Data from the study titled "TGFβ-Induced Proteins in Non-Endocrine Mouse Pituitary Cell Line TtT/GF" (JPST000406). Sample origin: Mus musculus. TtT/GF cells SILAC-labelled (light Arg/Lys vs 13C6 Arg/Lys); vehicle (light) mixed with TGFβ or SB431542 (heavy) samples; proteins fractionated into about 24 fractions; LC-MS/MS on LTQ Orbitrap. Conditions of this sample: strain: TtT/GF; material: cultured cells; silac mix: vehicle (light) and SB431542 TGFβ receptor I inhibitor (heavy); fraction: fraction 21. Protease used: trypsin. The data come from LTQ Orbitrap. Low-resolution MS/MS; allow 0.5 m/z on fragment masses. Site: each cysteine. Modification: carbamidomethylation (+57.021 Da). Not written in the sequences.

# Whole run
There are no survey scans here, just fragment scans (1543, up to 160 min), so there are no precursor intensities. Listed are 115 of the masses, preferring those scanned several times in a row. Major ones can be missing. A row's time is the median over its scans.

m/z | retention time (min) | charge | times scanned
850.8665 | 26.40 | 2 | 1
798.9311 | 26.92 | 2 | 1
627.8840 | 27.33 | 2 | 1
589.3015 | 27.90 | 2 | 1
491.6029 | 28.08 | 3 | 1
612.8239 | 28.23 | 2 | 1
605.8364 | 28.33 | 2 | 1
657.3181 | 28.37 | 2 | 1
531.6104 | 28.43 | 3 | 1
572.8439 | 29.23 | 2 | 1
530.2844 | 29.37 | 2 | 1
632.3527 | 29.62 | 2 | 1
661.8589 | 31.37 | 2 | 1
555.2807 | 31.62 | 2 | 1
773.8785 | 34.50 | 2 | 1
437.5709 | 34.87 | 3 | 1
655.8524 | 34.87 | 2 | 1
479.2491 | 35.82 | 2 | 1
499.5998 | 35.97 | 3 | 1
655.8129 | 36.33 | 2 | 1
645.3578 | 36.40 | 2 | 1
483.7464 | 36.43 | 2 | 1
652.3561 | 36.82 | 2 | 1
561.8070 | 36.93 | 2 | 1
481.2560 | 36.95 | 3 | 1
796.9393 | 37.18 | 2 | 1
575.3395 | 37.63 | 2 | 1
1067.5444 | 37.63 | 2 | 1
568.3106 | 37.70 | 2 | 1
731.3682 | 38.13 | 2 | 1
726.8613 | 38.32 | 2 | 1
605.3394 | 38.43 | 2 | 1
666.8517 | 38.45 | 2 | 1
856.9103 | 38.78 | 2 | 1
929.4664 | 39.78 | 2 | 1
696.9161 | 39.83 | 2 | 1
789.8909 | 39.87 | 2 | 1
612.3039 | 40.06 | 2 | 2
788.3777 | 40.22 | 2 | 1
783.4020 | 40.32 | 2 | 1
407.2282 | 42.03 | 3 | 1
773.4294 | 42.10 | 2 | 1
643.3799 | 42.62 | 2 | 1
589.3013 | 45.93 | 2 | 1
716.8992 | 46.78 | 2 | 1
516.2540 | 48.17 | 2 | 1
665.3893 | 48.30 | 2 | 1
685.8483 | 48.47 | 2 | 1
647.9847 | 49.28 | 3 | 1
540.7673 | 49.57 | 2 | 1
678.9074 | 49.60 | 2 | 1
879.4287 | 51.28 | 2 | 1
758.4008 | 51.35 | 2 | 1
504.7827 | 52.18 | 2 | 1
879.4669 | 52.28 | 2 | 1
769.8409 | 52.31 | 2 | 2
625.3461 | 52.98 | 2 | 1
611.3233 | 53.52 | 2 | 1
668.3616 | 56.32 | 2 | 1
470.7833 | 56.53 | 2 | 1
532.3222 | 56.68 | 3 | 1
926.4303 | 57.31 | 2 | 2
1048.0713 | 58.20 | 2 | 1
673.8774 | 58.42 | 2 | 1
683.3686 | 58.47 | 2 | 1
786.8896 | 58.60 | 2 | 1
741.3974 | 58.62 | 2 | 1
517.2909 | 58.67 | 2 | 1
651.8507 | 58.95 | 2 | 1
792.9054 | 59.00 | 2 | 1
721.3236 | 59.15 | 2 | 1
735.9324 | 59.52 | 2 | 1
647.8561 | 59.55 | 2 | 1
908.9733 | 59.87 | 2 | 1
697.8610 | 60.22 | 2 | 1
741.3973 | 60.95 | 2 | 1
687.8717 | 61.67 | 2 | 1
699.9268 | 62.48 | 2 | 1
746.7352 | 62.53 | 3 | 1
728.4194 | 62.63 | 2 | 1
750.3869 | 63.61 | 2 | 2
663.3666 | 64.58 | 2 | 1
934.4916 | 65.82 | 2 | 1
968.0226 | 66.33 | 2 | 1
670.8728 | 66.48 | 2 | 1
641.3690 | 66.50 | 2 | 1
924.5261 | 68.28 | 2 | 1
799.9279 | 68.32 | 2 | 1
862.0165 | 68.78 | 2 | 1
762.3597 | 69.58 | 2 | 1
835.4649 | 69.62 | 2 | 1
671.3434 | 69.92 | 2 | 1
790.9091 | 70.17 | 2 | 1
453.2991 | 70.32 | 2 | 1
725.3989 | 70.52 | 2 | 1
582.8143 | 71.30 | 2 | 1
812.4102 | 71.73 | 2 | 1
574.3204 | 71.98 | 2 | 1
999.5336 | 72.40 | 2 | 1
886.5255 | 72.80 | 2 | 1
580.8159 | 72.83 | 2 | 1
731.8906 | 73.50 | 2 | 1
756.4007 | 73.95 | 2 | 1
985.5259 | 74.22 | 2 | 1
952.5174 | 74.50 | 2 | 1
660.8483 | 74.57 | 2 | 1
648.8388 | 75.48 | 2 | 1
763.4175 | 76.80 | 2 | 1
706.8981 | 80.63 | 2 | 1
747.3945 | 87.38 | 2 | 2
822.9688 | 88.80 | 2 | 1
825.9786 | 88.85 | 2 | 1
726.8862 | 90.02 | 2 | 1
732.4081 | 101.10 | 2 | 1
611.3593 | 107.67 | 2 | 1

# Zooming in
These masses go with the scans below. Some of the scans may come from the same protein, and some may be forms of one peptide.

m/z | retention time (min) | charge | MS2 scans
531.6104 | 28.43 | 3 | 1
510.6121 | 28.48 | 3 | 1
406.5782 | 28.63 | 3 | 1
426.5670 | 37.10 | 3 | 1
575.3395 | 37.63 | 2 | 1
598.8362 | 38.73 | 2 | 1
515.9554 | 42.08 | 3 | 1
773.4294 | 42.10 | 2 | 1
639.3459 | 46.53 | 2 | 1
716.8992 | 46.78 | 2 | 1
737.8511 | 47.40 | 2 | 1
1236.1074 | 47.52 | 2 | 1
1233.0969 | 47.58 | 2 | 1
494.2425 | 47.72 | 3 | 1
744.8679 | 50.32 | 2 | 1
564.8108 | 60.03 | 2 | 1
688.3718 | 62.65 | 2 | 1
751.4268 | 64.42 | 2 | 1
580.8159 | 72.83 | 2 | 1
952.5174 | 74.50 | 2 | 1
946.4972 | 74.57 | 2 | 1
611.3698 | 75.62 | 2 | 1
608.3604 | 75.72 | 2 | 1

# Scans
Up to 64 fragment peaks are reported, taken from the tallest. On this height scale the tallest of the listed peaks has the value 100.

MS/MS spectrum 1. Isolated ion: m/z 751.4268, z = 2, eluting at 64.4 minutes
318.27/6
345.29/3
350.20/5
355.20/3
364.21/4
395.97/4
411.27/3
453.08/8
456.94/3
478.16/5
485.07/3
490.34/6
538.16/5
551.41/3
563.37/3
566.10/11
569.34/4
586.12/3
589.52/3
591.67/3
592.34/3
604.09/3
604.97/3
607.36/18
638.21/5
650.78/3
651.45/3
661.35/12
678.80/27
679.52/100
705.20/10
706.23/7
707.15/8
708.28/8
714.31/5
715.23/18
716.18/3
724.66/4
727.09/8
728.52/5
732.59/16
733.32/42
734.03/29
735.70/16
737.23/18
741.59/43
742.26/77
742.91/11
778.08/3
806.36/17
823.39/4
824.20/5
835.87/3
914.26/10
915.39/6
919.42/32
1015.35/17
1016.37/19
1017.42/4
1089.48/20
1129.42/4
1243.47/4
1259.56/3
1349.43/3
Explained peaks: 364.21 -> y3, 478.16 -> y4, 592.34 -> y5, 705.20 -> y6, 806.36 -> y7, 919.42 -> y8, 1089.48 -> y10, 1259.56 -> y12, 1349.43 -> b13, 1015.35 -> y9-NH3, 395.97 -> b4-NH3, 453.08 -> b5-NH3, 566.10 -> b6-NH3, 742.26 -> precursor-H2O^2
Peptide: QNGIGILTLNNPNK[Label:13C(6)] 99%
Source protein: Ethylmalonyl-CoA decarboxylase (Echdc1, Q9D9V3)

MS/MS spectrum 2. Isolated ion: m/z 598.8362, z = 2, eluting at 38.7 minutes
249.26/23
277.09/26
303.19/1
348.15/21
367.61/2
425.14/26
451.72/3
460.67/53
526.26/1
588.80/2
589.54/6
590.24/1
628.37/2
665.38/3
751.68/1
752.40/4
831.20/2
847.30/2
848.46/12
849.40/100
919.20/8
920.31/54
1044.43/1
Explained peaks: 665.38 -> y7, 752.40 -> y8, 849.40 -> y9, 425.14 -> y9^2, 920.31 -> y10, 460.67 -> y10^2, 277.09 -> b2, 348.15 -> b3, 1044.43 -> b11, 451.72 -> y10-H2O^2, 249.26 -> a2 or y2-NH3
Peptide: YLAPSGPSGTLK[Label:13C(6)] 99%
Source protein: Fascin (Fscn1, Q61553)

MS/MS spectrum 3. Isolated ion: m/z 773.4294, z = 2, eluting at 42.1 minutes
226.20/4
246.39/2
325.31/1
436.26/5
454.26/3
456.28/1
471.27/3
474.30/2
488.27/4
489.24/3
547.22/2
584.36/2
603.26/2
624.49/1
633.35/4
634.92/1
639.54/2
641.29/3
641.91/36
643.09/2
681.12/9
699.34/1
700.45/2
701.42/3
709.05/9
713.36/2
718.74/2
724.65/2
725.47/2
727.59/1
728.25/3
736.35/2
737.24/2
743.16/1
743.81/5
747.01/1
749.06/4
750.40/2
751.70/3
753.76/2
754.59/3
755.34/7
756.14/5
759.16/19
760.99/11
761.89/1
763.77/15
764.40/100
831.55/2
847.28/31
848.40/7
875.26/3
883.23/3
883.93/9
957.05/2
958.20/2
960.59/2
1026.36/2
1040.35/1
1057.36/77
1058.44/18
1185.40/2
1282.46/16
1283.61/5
Explained peaks: 488.27 -> y4, 750.40 -> y6, 847.28 -> y7, 1057.36 -> y9, 1282.46 -> y11, 641.91 -> y11^2, 709.05 -> y12^2, 681.12 -> b6-H2O, 764.40 -> precursor-H2O^2, 848.40 -> y7 isotope, 1283.61 -> y11 isotope
Peptide: EK[Label:13C(6)]PQPIPYVYGSR[Label:13C(6)] 99%
Source protein: Glucose-6-phosphate 1-dehydrogenase X (G6pdx, Q00612)

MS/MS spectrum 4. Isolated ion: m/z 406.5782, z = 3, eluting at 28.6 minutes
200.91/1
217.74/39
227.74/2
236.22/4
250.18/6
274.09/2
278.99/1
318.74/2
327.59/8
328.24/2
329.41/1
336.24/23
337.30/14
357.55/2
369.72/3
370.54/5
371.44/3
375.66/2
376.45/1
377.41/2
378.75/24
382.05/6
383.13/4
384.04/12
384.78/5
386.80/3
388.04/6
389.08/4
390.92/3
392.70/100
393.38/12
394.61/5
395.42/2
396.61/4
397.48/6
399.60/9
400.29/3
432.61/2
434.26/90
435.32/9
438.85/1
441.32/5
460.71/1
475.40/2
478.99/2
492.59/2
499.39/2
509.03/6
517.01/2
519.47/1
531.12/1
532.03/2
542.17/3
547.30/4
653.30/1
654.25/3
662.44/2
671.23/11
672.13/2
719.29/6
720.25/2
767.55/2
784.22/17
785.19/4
Explained peaks: 434.26 -> y4, 217.74 -> y4^2, 547.30 -> y5, 719.29 -> y7, 400.29 -> b4, 499.39 -> b5, 671.23 -> b7, 336.24 -> b7^2, 784.22 -> b8, 392.70 -> b8^2, 441.32 -> b9^2, 327.59 -> b7-NH3^2 or b7-H2O^2, 384.04 -> b8-H2O^2 or b8-NH3^2, 435.32 -> y4 isotope, 672.13 -> b7 isotope, 720.25 -> y7 isotope, 785.19 -> b8 isotope
Peptide: K[Label:13C(6)]GHAVGDIPGVR[Label:13C(6)] 99%
Source protein: Small ribosomal subunit protein uS12 (Rps23, P62267)

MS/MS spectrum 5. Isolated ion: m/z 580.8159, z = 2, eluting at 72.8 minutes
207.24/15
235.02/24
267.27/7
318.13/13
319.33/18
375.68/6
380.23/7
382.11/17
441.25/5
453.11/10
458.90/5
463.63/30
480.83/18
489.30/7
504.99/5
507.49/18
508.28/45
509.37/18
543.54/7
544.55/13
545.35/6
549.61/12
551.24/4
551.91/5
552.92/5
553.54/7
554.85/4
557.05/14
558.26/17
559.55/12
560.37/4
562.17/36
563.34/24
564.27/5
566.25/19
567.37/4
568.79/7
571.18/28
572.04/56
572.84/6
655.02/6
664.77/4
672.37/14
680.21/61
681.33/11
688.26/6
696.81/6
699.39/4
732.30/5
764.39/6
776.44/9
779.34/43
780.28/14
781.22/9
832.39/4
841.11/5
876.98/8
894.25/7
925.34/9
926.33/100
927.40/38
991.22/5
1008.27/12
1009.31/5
Explained peaks: 380.23 -> y3, 566.25 -> y4, 680.21 -> y5, 779.34 -> y6, 926.33 -> y7, 463.63 -> y7^2, 235.02 -> b2, 382.11 -> b3, 894.25 -> b7, 1008.27 -> b8, 764.39 -> b6-NH3, 453.11 -> a4, 572.04 -> precursor-H2O^2, 567.37 -> y4 isotope, 681.33 -> y5 isotope, 780.28 -> y6 isotope, 927.40 -> y7 isotope, 1009.31 -> b8 isotope
Peptide: YAFVNWINK[Label:13C(6)] 99%
Source protein: Plastin-3 (Pls3, Q99K51) (or a close relative)

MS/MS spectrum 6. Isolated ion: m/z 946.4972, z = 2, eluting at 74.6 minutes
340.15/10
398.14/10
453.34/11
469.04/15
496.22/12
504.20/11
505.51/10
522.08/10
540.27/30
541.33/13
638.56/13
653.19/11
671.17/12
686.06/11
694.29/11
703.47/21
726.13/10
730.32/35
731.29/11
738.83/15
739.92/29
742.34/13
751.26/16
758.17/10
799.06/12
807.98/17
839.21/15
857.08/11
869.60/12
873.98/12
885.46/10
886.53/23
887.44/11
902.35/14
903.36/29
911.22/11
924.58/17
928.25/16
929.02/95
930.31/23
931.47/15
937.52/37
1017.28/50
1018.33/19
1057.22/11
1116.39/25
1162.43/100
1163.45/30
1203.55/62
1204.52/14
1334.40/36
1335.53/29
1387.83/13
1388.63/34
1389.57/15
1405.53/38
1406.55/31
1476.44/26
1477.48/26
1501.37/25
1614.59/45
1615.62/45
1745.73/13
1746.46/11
Explained peaks: 504.20 -> y4, 730.32 -> y6, 886.53 -> y7, 1017.28 -> y8, 1116.39 -> y9, 1203.55 -> y10, 1334.40 -> y11, 1405.53 -> y12, 703.47 -> y12^2, 1476.44 -> y13, 738.83 -> y13^2, 1162.43 -> b12, 1388.63 -> b14, 1501.37 -> b15, 751.26 -> b15^2, 1614.59 -> b16, 807.98 -> b16^2, 1745.73 -> b17, 398.14 -> b5-H2O, 469.04 -> b6-H2O, 540.27 -> b7-H2O, 671.17 -> b8-H2O, 758.17 -> b9-H2O, 857.08 -> b10-H2O, 937.52 -> precursor-H2O^2, 541.33 -> b7-H2O isotope, 731.29 -> y6 isotope, 887.44 -> y7 isotope, 1018.33 -> y8 isotope, 1163.45 -> b12 isotope, 1204.52 -> y10 isotope, 1335.53 -> y11 isotope, 1389.57 -> b14 isotope, 1406.55 -> y12 isotope, 1477.48 -> y13 isotope, 1615.62 -> b16 isotope
Peptide: SGTGIAAMSVMRPELIMK 99%
Source protein: V-type proton ATPase 16 kDa proteolipid subunit c (Atp6v0c, P63082)

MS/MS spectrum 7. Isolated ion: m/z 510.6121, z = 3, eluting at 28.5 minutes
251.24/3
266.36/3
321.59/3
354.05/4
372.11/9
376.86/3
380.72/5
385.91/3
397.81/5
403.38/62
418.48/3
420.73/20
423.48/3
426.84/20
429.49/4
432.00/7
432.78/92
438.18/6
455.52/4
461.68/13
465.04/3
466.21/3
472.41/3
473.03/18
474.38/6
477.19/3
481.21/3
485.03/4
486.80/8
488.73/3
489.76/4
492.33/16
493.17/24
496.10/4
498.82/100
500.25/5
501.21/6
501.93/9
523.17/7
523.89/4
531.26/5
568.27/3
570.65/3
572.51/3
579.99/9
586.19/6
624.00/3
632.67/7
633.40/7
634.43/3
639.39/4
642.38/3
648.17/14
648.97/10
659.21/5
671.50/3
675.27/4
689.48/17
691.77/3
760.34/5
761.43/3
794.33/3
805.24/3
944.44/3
Explained peaks: 403.38 -> y3, 531.26 -> y4, 659.21 -> y5, 760.34 -> y6, 944.44 -> y8, 473.03 -> y8^2, 579.99 -> y10^2, 648.17 -> y11^2, 432.78 -> y11^3, 461.68 -> y12^3, 372.11 -> b3, 586.19 -> b5, 689.48 -> b12^2, 761.43 -> y6 isotope
Peptide: FSHITPSTQQHLK[Label:13C(6)] 99%
Source protein: Bax inhibitor 1 (Tmbim6, Q9D2C7)

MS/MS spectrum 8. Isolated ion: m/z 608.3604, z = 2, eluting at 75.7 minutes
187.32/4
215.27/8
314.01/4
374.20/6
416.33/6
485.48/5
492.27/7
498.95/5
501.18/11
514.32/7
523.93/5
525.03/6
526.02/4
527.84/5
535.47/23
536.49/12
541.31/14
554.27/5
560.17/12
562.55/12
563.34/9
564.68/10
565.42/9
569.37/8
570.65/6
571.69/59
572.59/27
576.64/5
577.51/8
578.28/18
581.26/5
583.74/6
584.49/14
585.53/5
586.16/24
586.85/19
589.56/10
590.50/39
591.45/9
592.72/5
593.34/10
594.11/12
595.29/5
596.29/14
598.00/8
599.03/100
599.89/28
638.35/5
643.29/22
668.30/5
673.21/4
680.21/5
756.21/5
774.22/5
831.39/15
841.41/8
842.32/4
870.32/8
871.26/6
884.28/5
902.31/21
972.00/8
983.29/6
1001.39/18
Explained peaks: 374.20 -> y3, 560.17 -> y4, 673.21 -> y5, 774.22 -> y6, 831.39 -> y7, 416.33 -> y7^2, 902.31 -> y8, 1001.39 -> y9, 501.18 -> y9^2, 314.01 -> b3, 756.21 -> y6-H2O, 884.28 -> y8-H2O, 983.29 -> y9-H2O, 525.03 -> b6-H2O, 638.35 -> b7-H2O, 599.03 -> precursor-H2O^2
Peptide: TLVAGTIWNLK 99%
Source protein: HEAT repeat-containing protein 3 (Heatr3, Q8BQM4)

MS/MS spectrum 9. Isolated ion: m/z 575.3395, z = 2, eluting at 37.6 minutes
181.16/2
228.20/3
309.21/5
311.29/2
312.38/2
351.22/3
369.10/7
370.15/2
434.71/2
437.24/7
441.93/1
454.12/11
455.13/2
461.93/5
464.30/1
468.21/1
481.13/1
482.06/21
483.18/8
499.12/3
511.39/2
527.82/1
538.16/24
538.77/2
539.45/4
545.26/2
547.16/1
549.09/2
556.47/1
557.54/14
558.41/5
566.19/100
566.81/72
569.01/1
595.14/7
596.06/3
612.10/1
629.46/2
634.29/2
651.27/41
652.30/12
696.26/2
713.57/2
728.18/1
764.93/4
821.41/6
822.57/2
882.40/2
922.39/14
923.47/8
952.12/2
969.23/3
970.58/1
Explained peaks: 309.21 -> y3, 437.24 -> y4, 538.16 -> y5, 651.27 -> y6, 821.41 -> y8, 922.39 -> y9, 461.93 -> y9^2, 228.20 -> b2, 499.12 -> b5, 969.23 -> b10, 369.10 -> b4-NH3, 482.06 -> b5-NH3, 595.14 -> b6-NH3, 566.19 -> precursor-H2O^2, 370.15 -> b4-NH3 isotope, 483.18 -> b5-NH3 isotope, 596.06 -> b6-NH3 isotope, 652.30 -> y6 isotope, 822.57 -> y8 isotope, 923.47 -> y9 isotope
Peptide: QVTGIITQGAR[Label:13C(6)] 99%
Source protein: Lactadherin (Mfge8, P21956)

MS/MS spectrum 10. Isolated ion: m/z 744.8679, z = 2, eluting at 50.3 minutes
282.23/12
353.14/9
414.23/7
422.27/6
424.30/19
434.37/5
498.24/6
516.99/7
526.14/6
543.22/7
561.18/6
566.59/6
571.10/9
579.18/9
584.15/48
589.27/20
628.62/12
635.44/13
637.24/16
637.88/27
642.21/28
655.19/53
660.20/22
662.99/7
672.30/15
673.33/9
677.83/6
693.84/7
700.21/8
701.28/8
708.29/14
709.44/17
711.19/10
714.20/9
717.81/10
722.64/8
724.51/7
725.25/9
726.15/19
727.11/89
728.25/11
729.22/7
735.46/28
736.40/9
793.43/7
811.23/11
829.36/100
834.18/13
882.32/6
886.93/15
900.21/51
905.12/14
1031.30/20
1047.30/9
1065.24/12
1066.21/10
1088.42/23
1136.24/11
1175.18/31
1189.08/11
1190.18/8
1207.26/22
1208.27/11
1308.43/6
Explained peaks: 282.23 -> y2, 353.14 -> y3, 424.30 -> y4, 584.15 -> y5, 655.19 -> y6, 829.36 -> y8, 900.21 -> y9, 1031.30 -> y10, 1088.42 -> y11, 1175.18 -> y12, 637.88 -> y13^2, 589.27 -> b6, 660.20 -> b7, 834.18 -> b9, 905.12 -> b10, 1065.24 -> b11, 1136.24 -> b12, 1207.26 -> b13, 1308.43 -> b14, 637.24 -> y6-H2O, 725.25 -> y7-NH3, 811.23 -> y8-H2O, 882.32 -> y9-H2O, 571.10 -> b6-H2O, 642.21 -> b7-H2O, 1047.30 -> b11-H2O, 561.18 -> a6, 1066.21 -> b11 isotope, 1208.27 -> b13 isotope
Peptide: TLVSGMASSACAATR[Label:13C(6)] 99%
Source protein: Perilipin-4 (Plin4, O88492)

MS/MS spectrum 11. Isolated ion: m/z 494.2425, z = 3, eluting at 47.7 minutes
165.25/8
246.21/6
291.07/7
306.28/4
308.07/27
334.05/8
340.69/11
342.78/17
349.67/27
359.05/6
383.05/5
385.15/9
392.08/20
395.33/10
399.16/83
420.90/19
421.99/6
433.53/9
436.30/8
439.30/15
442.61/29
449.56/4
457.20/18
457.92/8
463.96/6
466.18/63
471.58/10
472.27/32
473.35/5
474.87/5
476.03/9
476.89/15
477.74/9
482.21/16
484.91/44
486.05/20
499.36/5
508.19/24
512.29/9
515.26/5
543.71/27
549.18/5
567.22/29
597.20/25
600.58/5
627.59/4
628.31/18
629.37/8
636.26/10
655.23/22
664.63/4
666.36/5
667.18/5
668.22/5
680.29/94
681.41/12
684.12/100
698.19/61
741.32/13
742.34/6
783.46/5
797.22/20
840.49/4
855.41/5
Explained peaks: 466.18 -> y5, 597.20 -> y6, 684.12 -> y7, 342.78 -> y7^2, 783.46 -> y8, 392.08 -> y8^2, 484.91 -> y9^2, 698.19 -> b6, 349.67 -> b6^2, 797.22 -> b7, 399.16 -> b7^2, 442.61 -> b8^2, 508.19 -> b9^2, 543.71 -> b10^2, 600.58 -> b11^2, 636.26 -> b12^2, 664.63 -> b13^2, 667.18 -> y7-NH3, 680.29 -> b6-H2O, 681.41 -> b6-H2O isotope
Peptide: HYGPGWVSMANAGK[Label:13C(6)] 99%
Source protein: Peptidyl-prolyl cis-trans isomerase B (Ppib, P24369)

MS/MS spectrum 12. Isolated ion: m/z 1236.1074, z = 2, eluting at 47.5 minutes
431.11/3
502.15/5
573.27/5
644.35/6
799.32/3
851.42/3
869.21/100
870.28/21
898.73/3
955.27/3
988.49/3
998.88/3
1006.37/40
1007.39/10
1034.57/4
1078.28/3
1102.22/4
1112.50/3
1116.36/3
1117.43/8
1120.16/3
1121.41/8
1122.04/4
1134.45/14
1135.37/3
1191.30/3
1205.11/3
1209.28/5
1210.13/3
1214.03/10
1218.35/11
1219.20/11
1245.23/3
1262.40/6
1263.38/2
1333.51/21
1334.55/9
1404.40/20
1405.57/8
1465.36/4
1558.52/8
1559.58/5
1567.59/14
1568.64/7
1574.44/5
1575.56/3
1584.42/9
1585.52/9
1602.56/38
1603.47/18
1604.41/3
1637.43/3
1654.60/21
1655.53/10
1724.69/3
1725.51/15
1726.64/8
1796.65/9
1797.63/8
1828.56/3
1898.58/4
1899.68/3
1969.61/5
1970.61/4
Explained peaks: 431.11 -> y3, 502.15 -> y4, 573.27 -> y5, 644.35 -> y6, 869.21 -> y8, 1006.37 -> y9, 1134.45 -> y10, 1262.40 -> y11, 1333.51 -> y12, 1404.40 -> y13, 1567.59 -> y14, 1654.60 -> y15, 1725.51 -> y16, 1796.65 -> y17, 898.73 -> y17^2, 955.27 -> y18^2, 998.88 -> y19^2, 1034.57 -> y20^2, 1209.28 -> b13, 1602.56 -> b16, 1898.58 -> b19, 1116.36 -> y10-H2O, 1117.43 -> y10-NH3, 1112.50 -> y22-H2O^2, 799.32 -> b9-H2O, 1191.30 -> b13-H2O, 1584.42 -> b16-H2O, 1121.41 -> y22^2 or b12-NH3, 870.28 -> y8 isotope, 1007.39 -> y9 isotope, 1135.37 -> y10 isotope, 1210.13 -> b13 isotope, 1263.38 -> y11 isotope, 1334.55 -> y12 isotope, 1405.57 -> y13 isotope, 1568.64 -> y14 isotope, 1603.47 -> b16 isotope, 1655.53 -> y15 isotope, 1726.64 -> y16 isotope, 1797.63 -> y17 isotope, 1899.68 -> b19 isotope
Peptide: TQSSASLAASYAAQQHPQAAASYR[Label:13C(6)] 99%
Source protein: RNA-binding protein 14 (Rbm14, Q8C2Q3)

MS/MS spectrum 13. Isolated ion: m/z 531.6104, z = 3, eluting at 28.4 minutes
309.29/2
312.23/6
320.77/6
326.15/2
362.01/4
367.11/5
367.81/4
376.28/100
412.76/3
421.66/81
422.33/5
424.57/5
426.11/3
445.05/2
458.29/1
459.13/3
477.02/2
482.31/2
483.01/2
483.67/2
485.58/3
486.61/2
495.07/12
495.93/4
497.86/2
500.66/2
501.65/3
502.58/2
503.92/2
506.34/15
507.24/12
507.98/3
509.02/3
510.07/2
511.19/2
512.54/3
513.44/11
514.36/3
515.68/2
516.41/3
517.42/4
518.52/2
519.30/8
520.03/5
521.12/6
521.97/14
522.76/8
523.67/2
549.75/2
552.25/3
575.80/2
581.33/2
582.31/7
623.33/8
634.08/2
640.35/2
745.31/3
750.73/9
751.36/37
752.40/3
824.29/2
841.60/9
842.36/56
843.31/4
Explained peaks: 495.07 -> y5, 582.31 -> y6, 745.31 -> y7, 842.36 -> y8, 421.66 -> y8^2, 326.15 -> b2, 552.25 -> b4, 623.33 -> b5, 751.36 -> b6, 376.28 -> b6^2, 506.34 -> b8^2, 549.75 -> b9^2, 495.93 -> y5 isotope, 752.40 -> b6 isotope, 843.31 -> y8 isotope
Peptide: YR[Label:13C(6)]PEAQPYSSTGPK[Label:13C(6)] 99%
Source protein: Tight junction protein 1 (Tjp1, P39447)

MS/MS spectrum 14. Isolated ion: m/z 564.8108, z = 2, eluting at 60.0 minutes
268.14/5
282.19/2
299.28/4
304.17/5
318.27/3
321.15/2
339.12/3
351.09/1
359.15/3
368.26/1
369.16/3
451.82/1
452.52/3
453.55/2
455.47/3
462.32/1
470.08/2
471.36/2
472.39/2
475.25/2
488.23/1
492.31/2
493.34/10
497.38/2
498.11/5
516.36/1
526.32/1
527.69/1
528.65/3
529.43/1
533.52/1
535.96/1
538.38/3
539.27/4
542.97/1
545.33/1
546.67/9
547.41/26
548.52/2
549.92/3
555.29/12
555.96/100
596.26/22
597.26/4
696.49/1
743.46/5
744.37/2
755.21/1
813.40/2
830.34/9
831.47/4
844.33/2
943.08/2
Explained peaks: 268.14 -> y2, 339.12 -> y3, 539.27 -> y5, 596.26 -> y6, 743.46 -> y7, 830.34 -> y8, 299.28 -> b3, 369.16 -> b4-NH3, 555.96 -> precursor-H2O^2, 597.26 -> y6 isotope, 744.37 -> y7 isotope, 831.47 -> y8 isotope
Peptide: QGLSFGSLASR[Label:13C(6)] 99%
Source protein: Mitochondrial import inner membrane translocase subunit TIM50 (Timm50, Q9D880)

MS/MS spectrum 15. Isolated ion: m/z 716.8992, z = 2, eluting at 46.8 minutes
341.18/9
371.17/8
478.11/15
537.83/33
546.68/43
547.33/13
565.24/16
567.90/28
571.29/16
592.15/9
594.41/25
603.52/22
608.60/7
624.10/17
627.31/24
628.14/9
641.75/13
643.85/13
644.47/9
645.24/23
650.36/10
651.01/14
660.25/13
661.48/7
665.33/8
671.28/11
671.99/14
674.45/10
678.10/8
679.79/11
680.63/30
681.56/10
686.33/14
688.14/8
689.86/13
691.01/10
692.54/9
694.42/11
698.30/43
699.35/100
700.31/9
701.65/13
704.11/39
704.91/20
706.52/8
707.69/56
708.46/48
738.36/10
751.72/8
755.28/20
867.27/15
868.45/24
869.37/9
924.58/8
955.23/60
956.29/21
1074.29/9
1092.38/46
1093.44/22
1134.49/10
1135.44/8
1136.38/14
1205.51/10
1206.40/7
Explained peaks: 627.31 -> y7, 755.28 -> y8, 868.45 -> y9, 955.23 -> y10, 1092.38 -> y11, 546.68 -> y11^2, 1205.51 -> y12, 603.52 -> y12^2, 341.18 -> b3, 478.11 -> b4, 565.24 -> b5, 678.10 -> b6, 1136.38 -> b11, 660.25 -> b6-H2O, 650.36 -> a6, 707.69 -> precursor-H2O^2, 628.14 -> y7 isotope, 869.37 -> y9 isotope, 956.29 -> y10 isotope, 1093.44 -> y11 isotope, 1206.40 -> y12 isotope
Peptide: NLLHSLQSSGVGSK[Label:13C(6)] 99%
Source protein: Stalled ribosome sensor GCN1 (Gcn1, E9PVA8)

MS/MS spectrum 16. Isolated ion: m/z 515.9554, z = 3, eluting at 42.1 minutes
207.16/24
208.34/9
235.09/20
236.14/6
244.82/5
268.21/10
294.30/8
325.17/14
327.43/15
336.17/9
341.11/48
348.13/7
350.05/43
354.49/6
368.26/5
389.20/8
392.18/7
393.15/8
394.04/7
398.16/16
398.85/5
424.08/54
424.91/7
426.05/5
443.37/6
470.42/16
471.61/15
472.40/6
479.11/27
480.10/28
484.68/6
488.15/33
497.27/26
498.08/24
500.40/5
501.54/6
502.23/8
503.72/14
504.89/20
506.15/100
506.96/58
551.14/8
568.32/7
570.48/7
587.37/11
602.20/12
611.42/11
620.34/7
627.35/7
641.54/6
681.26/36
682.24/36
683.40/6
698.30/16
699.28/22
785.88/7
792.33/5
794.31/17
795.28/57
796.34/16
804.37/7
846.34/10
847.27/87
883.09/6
Explained peaks: 268.21 -> y2, 325.17 -> y3, 488.15 -> y4, 587.37 -> y5, 847.27 -> y7, 424.08 -> y7^2, 699.28 -> b6, 350.05 -> b6^2, 398.85 -> b7^2, 480.10 -> b8^2, 611.42 -> b10^2, 341.11 -> b6-H2O^2, 602.20 -> b10-H2O^2
Peptide: EK[Label:13C(6)]PQPIPYVYGSR[Label:13C(6)] 99%
Source protein: Glucose-6-phosphate 1-dehydrogenase X (G6pdx, Q00612)

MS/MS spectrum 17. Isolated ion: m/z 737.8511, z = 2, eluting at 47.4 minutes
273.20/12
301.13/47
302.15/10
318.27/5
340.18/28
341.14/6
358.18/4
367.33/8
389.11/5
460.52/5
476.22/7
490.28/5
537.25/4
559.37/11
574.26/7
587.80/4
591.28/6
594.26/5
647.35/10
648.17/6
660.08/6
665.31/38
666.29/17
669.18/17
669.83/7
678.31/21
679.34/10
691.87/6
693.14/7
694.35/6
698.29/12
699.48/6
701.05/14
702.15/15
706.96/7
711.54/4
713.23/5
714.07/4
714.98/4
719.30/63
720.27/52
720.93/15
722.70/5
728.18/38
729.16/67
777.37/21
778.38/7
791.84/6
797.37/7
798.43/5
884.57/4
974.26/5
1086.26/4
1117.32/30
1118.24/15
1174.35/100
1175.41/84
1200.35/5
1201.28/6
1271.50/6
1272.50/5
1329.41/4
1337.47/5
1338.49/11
Relative to scan 11, the neutral mass is about 6.02 Da lighter. Recurring here: scan 11's b6 and b7. Moved by the same mass: that scan's y6 to 591.28, y7 to 678.31, y8 to 777.37.
Explained peaks: 591.28 -> y6, 678.31 -> y7, 777.37 -> y8, 559.37 -> y11^2, 587.80 -> y12^2, 669.18 -> y13^2, 301.13 -> b2, 358.18 -> b3, 698.29 -> b6, 797.37 -> b7, 1271.50 -> b12, 574.26 -> y6-NH3, 273.20 -> a2, 729.16 -> precursor-H2O^2, 679.34 -> y7 isotope, 699.48 -> b6 isotope, 778.38 -> y8 isotope, 1272.50 -> b12 isotope
Peptide: HYGPGWVSMANAGK 99%
Source protein: Peptidyl-prolyl cis-trans isomerase B (Ppib, P24369)

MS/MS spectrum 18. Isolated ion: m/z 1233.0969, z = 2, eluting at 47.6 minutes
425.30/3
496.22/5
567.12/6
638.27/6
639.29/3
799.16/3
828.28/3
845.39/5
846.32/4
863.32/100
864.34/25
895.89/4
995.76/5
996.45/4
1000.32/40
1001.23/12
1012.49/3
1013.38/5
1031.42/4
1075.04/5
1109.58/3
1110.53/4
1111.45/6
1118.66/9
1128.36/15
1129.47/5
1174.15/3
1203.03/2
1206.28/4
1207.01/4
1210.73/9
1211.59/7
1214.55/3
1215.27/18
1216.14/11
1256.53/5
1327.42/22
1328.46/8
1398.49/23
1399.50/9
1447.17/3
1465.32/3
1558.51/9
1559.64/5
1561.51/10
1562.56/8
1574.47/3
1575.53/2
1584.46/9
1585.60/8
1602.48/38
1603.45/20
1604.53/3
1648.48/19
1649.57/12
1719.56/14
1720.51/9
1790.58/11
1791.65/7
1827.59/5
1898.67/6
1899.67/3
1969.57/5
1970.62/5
Against scan 12, the neutral mass is about 6.02 Da lighter. The peaks in common include scan 12's b16 and b19. Shifted by that mass: scan 12's y4 to 496.22, y5 to 567.12, y6 to 638.27, y8 to 863.32, y9 to 1000.32.
Explained peaks: 496.22 -> y4, 567.12 -> y5, 638.27 -> y6, 863.32 -> y8, 1000.32 -> y9, 1128.36 -> y10, 1256.53 -> y11, 1327.42 -> y12, 1398.49 -> y13, 1561.51 -> y14, 1648.48 -> y15, 1719.56 -> y16, 1790.58 -> y17, 895.89 -> y17^2, 995.76 -> y19^2, 1031.42 -> y20^2, 1075.04 -> y21^2, 1118.66 -> y22^2, 1602.48 -> b16, 1827.59 -> b18, 1898.67 -> b19, 1111.45 -> y10-NH3, 799.16 -> b9-H2O, 1584.46 -> b16-H2O, 1574.47 -> a16, 639.29 -> y6 isotope, 864.34 -> y8 isotope, 1001.23 -> y9 isotope, 1129.47 -> y10 isotope, 1328.46 -> y12 isotope, 1399.50 -> y13 isotope, 1562.56 -> y14 isotope, 1603.45 -> b16 isotope, 1649.57 -> y15 isotope, 1720.51 -> y16 isotope, 1791.65 -> y17 isotope, 1899.67 -> b19 isotope
Peptide: TQSSASLAASYAAQQHPQAAASYR 99%
Source protein: RNA-binding protein 14 (Rbm14, Q8C2Q3)

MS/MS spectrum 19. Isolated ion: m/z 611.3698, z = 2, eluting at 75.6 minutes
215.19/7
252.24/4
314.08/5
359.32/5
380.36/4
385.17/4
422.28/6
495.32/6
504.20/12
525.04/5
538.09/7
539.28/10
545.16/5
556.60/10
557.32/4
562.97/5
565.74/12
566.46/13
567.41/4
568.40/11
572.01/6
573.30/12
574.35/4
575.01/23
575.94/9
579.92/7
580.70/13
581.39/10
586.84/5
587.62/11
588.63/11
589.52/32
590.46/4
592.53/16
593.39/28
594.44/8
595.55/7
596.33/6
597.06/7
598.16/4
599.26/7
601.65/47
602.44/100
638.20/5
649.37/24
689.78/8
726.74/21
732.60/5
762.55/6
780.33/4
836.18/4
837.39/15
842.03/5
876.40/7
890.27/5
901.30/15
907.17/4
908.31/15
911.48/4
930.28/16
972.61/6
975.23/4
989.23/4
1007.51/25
Relative to scan 8, this peptide measures about 6.02 Da heavier. Shared peaks include that scan's b3. Shifted by that mass: scan 8's y3 to 380.36, y4 to 566.46, y6 to 780.33, y7 to 837.39, y8 to 908.31.
Explained peaks: 380.36 -> y3, 566.46 -> y4, 780.33 -> y6, 837.39 -> y7, 908.31 -> y8, 1007.51 -> y9, 504.20 -> y9^2, 215.19 -> b2, 314.08 -> b3, 385.17 -> b4, 638.20 -> b7-H2O, 602.44 -> precursor-H2O^2, 567.41 -> y4 isotope
Peptide: TLVAGTIWNLK[Label:13C(6)] 99%
Source protein: HEAT repeat-containing protein 3 (Heatr3, Q8BQM4)

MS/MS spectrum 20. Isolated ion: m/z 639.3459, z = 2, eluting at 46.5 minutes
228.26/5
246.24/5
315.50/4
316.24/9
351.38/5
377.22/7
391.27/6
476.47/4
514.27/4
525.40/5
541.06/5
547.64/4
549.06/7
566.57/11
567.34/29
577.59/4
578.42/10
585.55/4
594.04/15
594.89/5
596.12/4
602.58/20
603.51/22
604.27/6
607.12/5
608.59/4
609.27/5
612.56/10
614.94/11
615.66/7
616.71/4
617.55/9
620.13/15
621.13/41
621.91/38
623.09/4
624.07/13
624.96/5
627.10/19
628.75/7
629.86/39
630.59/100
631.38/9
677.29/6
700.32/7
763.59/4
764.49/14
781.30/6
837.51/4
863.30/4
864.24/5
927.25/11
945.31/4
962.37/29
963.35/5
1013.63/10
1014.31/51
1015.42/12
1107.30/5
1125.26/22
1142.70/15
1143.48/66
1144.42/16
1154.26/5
Explained peaks: 316.24 -> y2, 578.42 -> y4, 677.29 -> y5, 764.49 -> y6, 927.25 -> y7, 1014.31 -> y8, 1143.48 -> y9, 514.27 -> b4, 700.32 -> b6, 863.30 -> b7, 962.37 -> b8, 1125.26 -> b9, 246.24 -> b2-H2O, 945.31 -> b8-NH3, 1107.30 -> b9-H2O, 630.59 -> precursor-H2O^2, 963.35 -> b8 isotope, 1015.42 -> y8 isotope, 1144.42 -> y9 isotope
Peptide: K[Label:13C(6)]ESYSVYVYK[Label:13C(6)] 99%
Source protein: Histone H2B type 1-C/E/G (H2bc4, Q6ZWY9) (or a close relative)

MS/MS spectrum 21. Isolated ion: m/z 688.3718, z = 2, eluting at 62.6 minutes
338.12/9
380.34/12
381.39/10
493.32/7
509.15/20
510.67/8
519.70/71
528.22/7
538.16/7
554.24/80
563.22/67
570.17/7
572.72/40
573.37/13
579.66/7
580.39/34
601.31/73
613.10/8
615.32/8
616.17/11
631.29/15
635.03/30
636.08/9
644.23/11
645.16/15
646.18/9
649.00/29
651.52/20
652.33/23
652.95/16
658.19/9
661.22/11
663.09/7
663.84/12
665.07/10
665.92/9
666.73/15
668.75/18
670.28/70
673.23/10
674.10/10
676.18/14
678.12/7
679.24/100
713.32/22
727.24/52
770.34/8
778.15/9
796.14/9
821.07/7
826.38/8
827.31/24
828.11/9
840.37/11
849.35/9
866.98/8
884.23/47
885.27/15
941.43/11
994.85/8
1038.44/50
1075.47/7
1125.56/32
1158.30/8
Explained peaks: 509.15 -> y4, 580.39 -> y5, 727.24 -> y6, 840.37 -> y7, 941.43 -> y8, 1038.44 -> y9, 519.70 -> y9^2, 1125.56 -> y10, 338.12 -> b3, 796.14 -> b7, 778.15 -> b7-H2O, 849.35 -> b8-H2O, 563.22 -> y10^2 or y5-NH3, 679.24 -> precursor-H2O^2
Peptide: SYSPTLFAQTVR[Label:13C(6)] 99%
Source protein: Ubiquitin conjugation factor E4 A (Ube4a, E9Q735)

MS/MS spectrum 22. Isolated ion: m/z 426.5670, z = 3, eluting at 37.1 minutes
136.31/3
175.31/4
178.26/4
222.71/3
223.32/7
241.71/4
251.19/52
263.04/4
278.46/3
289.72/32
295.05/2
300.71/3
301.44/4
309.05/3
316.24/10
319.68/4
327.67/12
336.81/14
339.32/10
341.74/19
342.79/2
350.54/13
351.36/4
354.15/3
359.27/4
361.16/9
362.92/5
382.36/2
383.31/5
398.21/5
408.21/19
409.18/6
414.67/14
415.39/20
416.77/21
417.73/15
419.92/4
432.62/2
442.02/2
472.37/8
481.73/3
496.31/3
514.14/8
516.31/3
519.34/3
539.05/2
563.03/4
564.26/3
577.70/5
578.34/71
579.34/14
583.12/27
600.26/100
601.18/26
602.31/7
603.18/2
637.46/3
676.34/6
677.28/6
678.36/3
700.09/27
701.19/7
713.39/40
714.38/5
Same neutral mass as scan 20, at another charge, but 9 min earlier. Shared peaks include that scan's b4, b6, y2, y4 and y5.
Explained peaks: 316.24 -> y2, 415.39 -> y3, 578.34 -> y4, 289.72 -> y4^2, 677.28 -> y5, 339.32 -> y5^2, 514.14 -> b4, 700.09 -> b6, 350.54 -> b6^2, 341.74 -> b6-H2O^2, 579.34 -> y4 isotope, 678.36 -> y5 isotope, 701.19 -> b6 isotope
Peptide: K[Label:13C(6)]ESYSVYVYK[Label:13C(6)] 99%
Source protein: Histone H2B type 1-C/E/G (H2bc4, Q6ZWY9) (or a close relative)

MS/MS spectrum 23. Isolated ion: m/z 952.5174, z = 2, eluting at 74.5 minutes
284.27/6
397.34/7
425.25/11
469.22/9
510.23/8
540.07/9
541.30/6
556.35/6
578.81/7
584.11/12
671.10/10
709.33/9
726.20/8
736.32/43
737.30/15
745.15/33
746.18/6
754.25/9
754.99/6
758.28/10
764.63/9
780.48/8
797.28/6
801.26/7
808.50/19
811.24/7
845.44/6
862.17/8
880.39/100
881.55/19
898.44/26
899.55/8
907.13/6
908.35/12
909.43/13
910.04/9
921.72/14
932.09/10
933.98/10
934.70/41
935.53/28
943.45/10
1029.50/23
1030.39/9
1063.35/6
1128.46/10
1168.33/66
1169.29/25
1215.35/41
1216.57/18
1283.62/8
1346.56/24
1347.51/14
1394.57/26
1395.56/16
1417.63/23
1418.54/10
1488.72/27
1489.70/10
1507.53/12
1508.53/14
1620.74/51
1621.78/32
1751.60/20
Relative to scan 6, this peptide measures about 12.04 Da heavier. Moved by the same mass: that scan's y7 to 898.44, y8 to 1029.50, y9 to 1128.46, y10 to 1215.35, y11 to 1346.56.
Explained peaks: 397.34 -> y3, 510.23 -> y4, 736.32 -> y6, 898.44 -> y7, 1029.50 -> y8, 1128.46 -> y9, 1215.35 -> y10, 1346.56 -> y11, 1417.63 -> y12, 709.33 -> y12^2, 1488.72 -> y13, 745.15 -> y13^2, 801.26 -> y14^2, 880.39 -> y16^2, 909.43 -> y17^2, 1168.33 -> b12, 1394.57 -> b14, 1507.53 -> b15, 754.25 -> b15^2, 1620.74 -> b16, 469.22 -> b6-H2O, 540.07 -> b7-H2O, 671.10 -> b8-H2O, 758.28 -> b9-H2O, 943.45 -> precursor-H2O^2, 737.30 -> y6 isotope, 899.55 -> y7 isotope, 1030.39 -> y8 isotope, 1169.29 -> b12 isotope, 1347.51 -> y11 isotope, 1395.56 -> b14 isotope, 1418.54 -> y12 isotope, 1621.78 -> b16 isotope
Peptide: SGTGIAAMSVMR[Label:13C(6)]PELIMK[Label:13C(6)] 99%
Source protein: V-type proton ATPase 16 kDa proteolipid subunit c (Atp6v0c, P63082)

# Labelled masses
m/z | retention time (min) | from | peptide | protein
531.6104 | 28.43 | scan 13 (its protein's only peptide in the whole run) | YR[Label:13C(6)]PEAQPYSSTGPK[Label:13C(6)] | Tjp1 (rests on one peptide)
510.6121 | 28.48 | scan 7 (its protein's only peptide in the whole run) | FSHITPSTQQHLK[Label:13C(6)] | Tmbim6 (rests on one peptide)
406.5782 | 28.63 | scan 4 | K[Label:13C(6)]GHAVGDIPGVR[Label:13C(6)] | Rps23
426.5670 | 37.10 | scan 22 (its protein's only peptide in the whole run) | K[Label:13C(6)]ESYSVYVYK[Label:13C(6)] | H2bc4 (or a close relative) (rests on one peptide)
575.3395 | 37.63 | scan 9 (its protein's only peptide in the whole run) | QVTGIITQGAR[Label:13C(6)] | Mfge8 (rests on one peptide)
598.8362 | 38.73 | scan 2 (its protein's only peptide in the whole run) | YLAPSGPSGTLK[Label:13C(6)] | Fscn1 (rests on one peptide)
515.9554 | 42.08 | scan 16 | EK[Label:13C(6)]PQPIPYVYGSR[Label:13C(6)] | G6pdx
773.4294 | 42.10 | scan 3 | EK[Label:13C(6)]PQPIPYVYGSR[Label:13C(6)] | G6pdx
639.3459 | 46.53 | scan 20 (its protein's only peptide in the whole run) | K[Label:13C(6)]ESYSVYVYK[Label:13C(6)] | H2bc4 (or a close relative) (rests on one peptide)
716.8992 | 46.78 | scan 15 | NLLHSLQSSGVGSK[Label:13C(6)] | Gcn1
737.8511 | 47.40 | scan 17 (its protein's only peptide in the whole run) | HYGPGWVSMANAGK | Ppib (rests on one peptide)
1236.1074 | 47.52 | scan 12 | TQSSASLAASYAAQQHPQAAASYR[Label:13C(6)] | Rbm14
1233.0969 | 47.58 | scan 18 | TQSSASLAASYAAQQHPQAAASYR | Rbm14
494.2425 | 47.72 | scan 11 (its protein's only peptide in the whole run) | HYGPGWVSMANAGK[Label:13C(6)] | Ppib (rests on one peptide)
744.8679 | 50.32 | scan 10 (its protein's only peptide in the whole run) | TLVSGMASSACAATR[Label:13C(6)] | Plin4 (rests on one peptide)
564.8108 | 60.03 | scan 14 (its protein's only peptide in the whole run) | QGLSFGSLASR[Label:13C(6)] | Timm50 (rests on one peptide)
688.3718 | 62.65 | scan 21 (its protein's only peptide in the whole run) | SYSPTLFAQTVR[Label:13C(6)] | Ube4a (rests on one peptide)
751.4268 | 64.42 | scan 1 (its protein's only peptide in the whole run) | QNGIGILTLNNPNK[Label:13C(6)] | Echdc1 (rests on one peptide)
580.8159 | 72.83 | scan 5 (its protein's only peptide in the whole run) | YAFVNWINK[Label:13C(6)] | Pls3 (or a close relative) (rests on one peptide)
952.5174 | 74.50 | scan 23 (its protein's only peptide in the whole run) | SGTGIAAMSVMR[Label:13C(6)]PELIMK[Label:13C(6)] | Atp6v0c (rests on one peptide)
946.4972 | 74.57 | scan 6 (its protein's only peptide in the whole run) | SGTGIAAMSVMRPELIMK | Atp6v0c (rests on one peptide)
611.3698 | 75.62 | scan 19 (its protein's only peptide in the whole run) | TLVAGTIWNLK[Label:13C(6)] | Heatr3 (rests on one peptide)
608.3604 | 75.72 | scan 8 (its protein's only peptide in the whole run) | TLVAGTIWNLK | Heatr3 (rests on one peptide)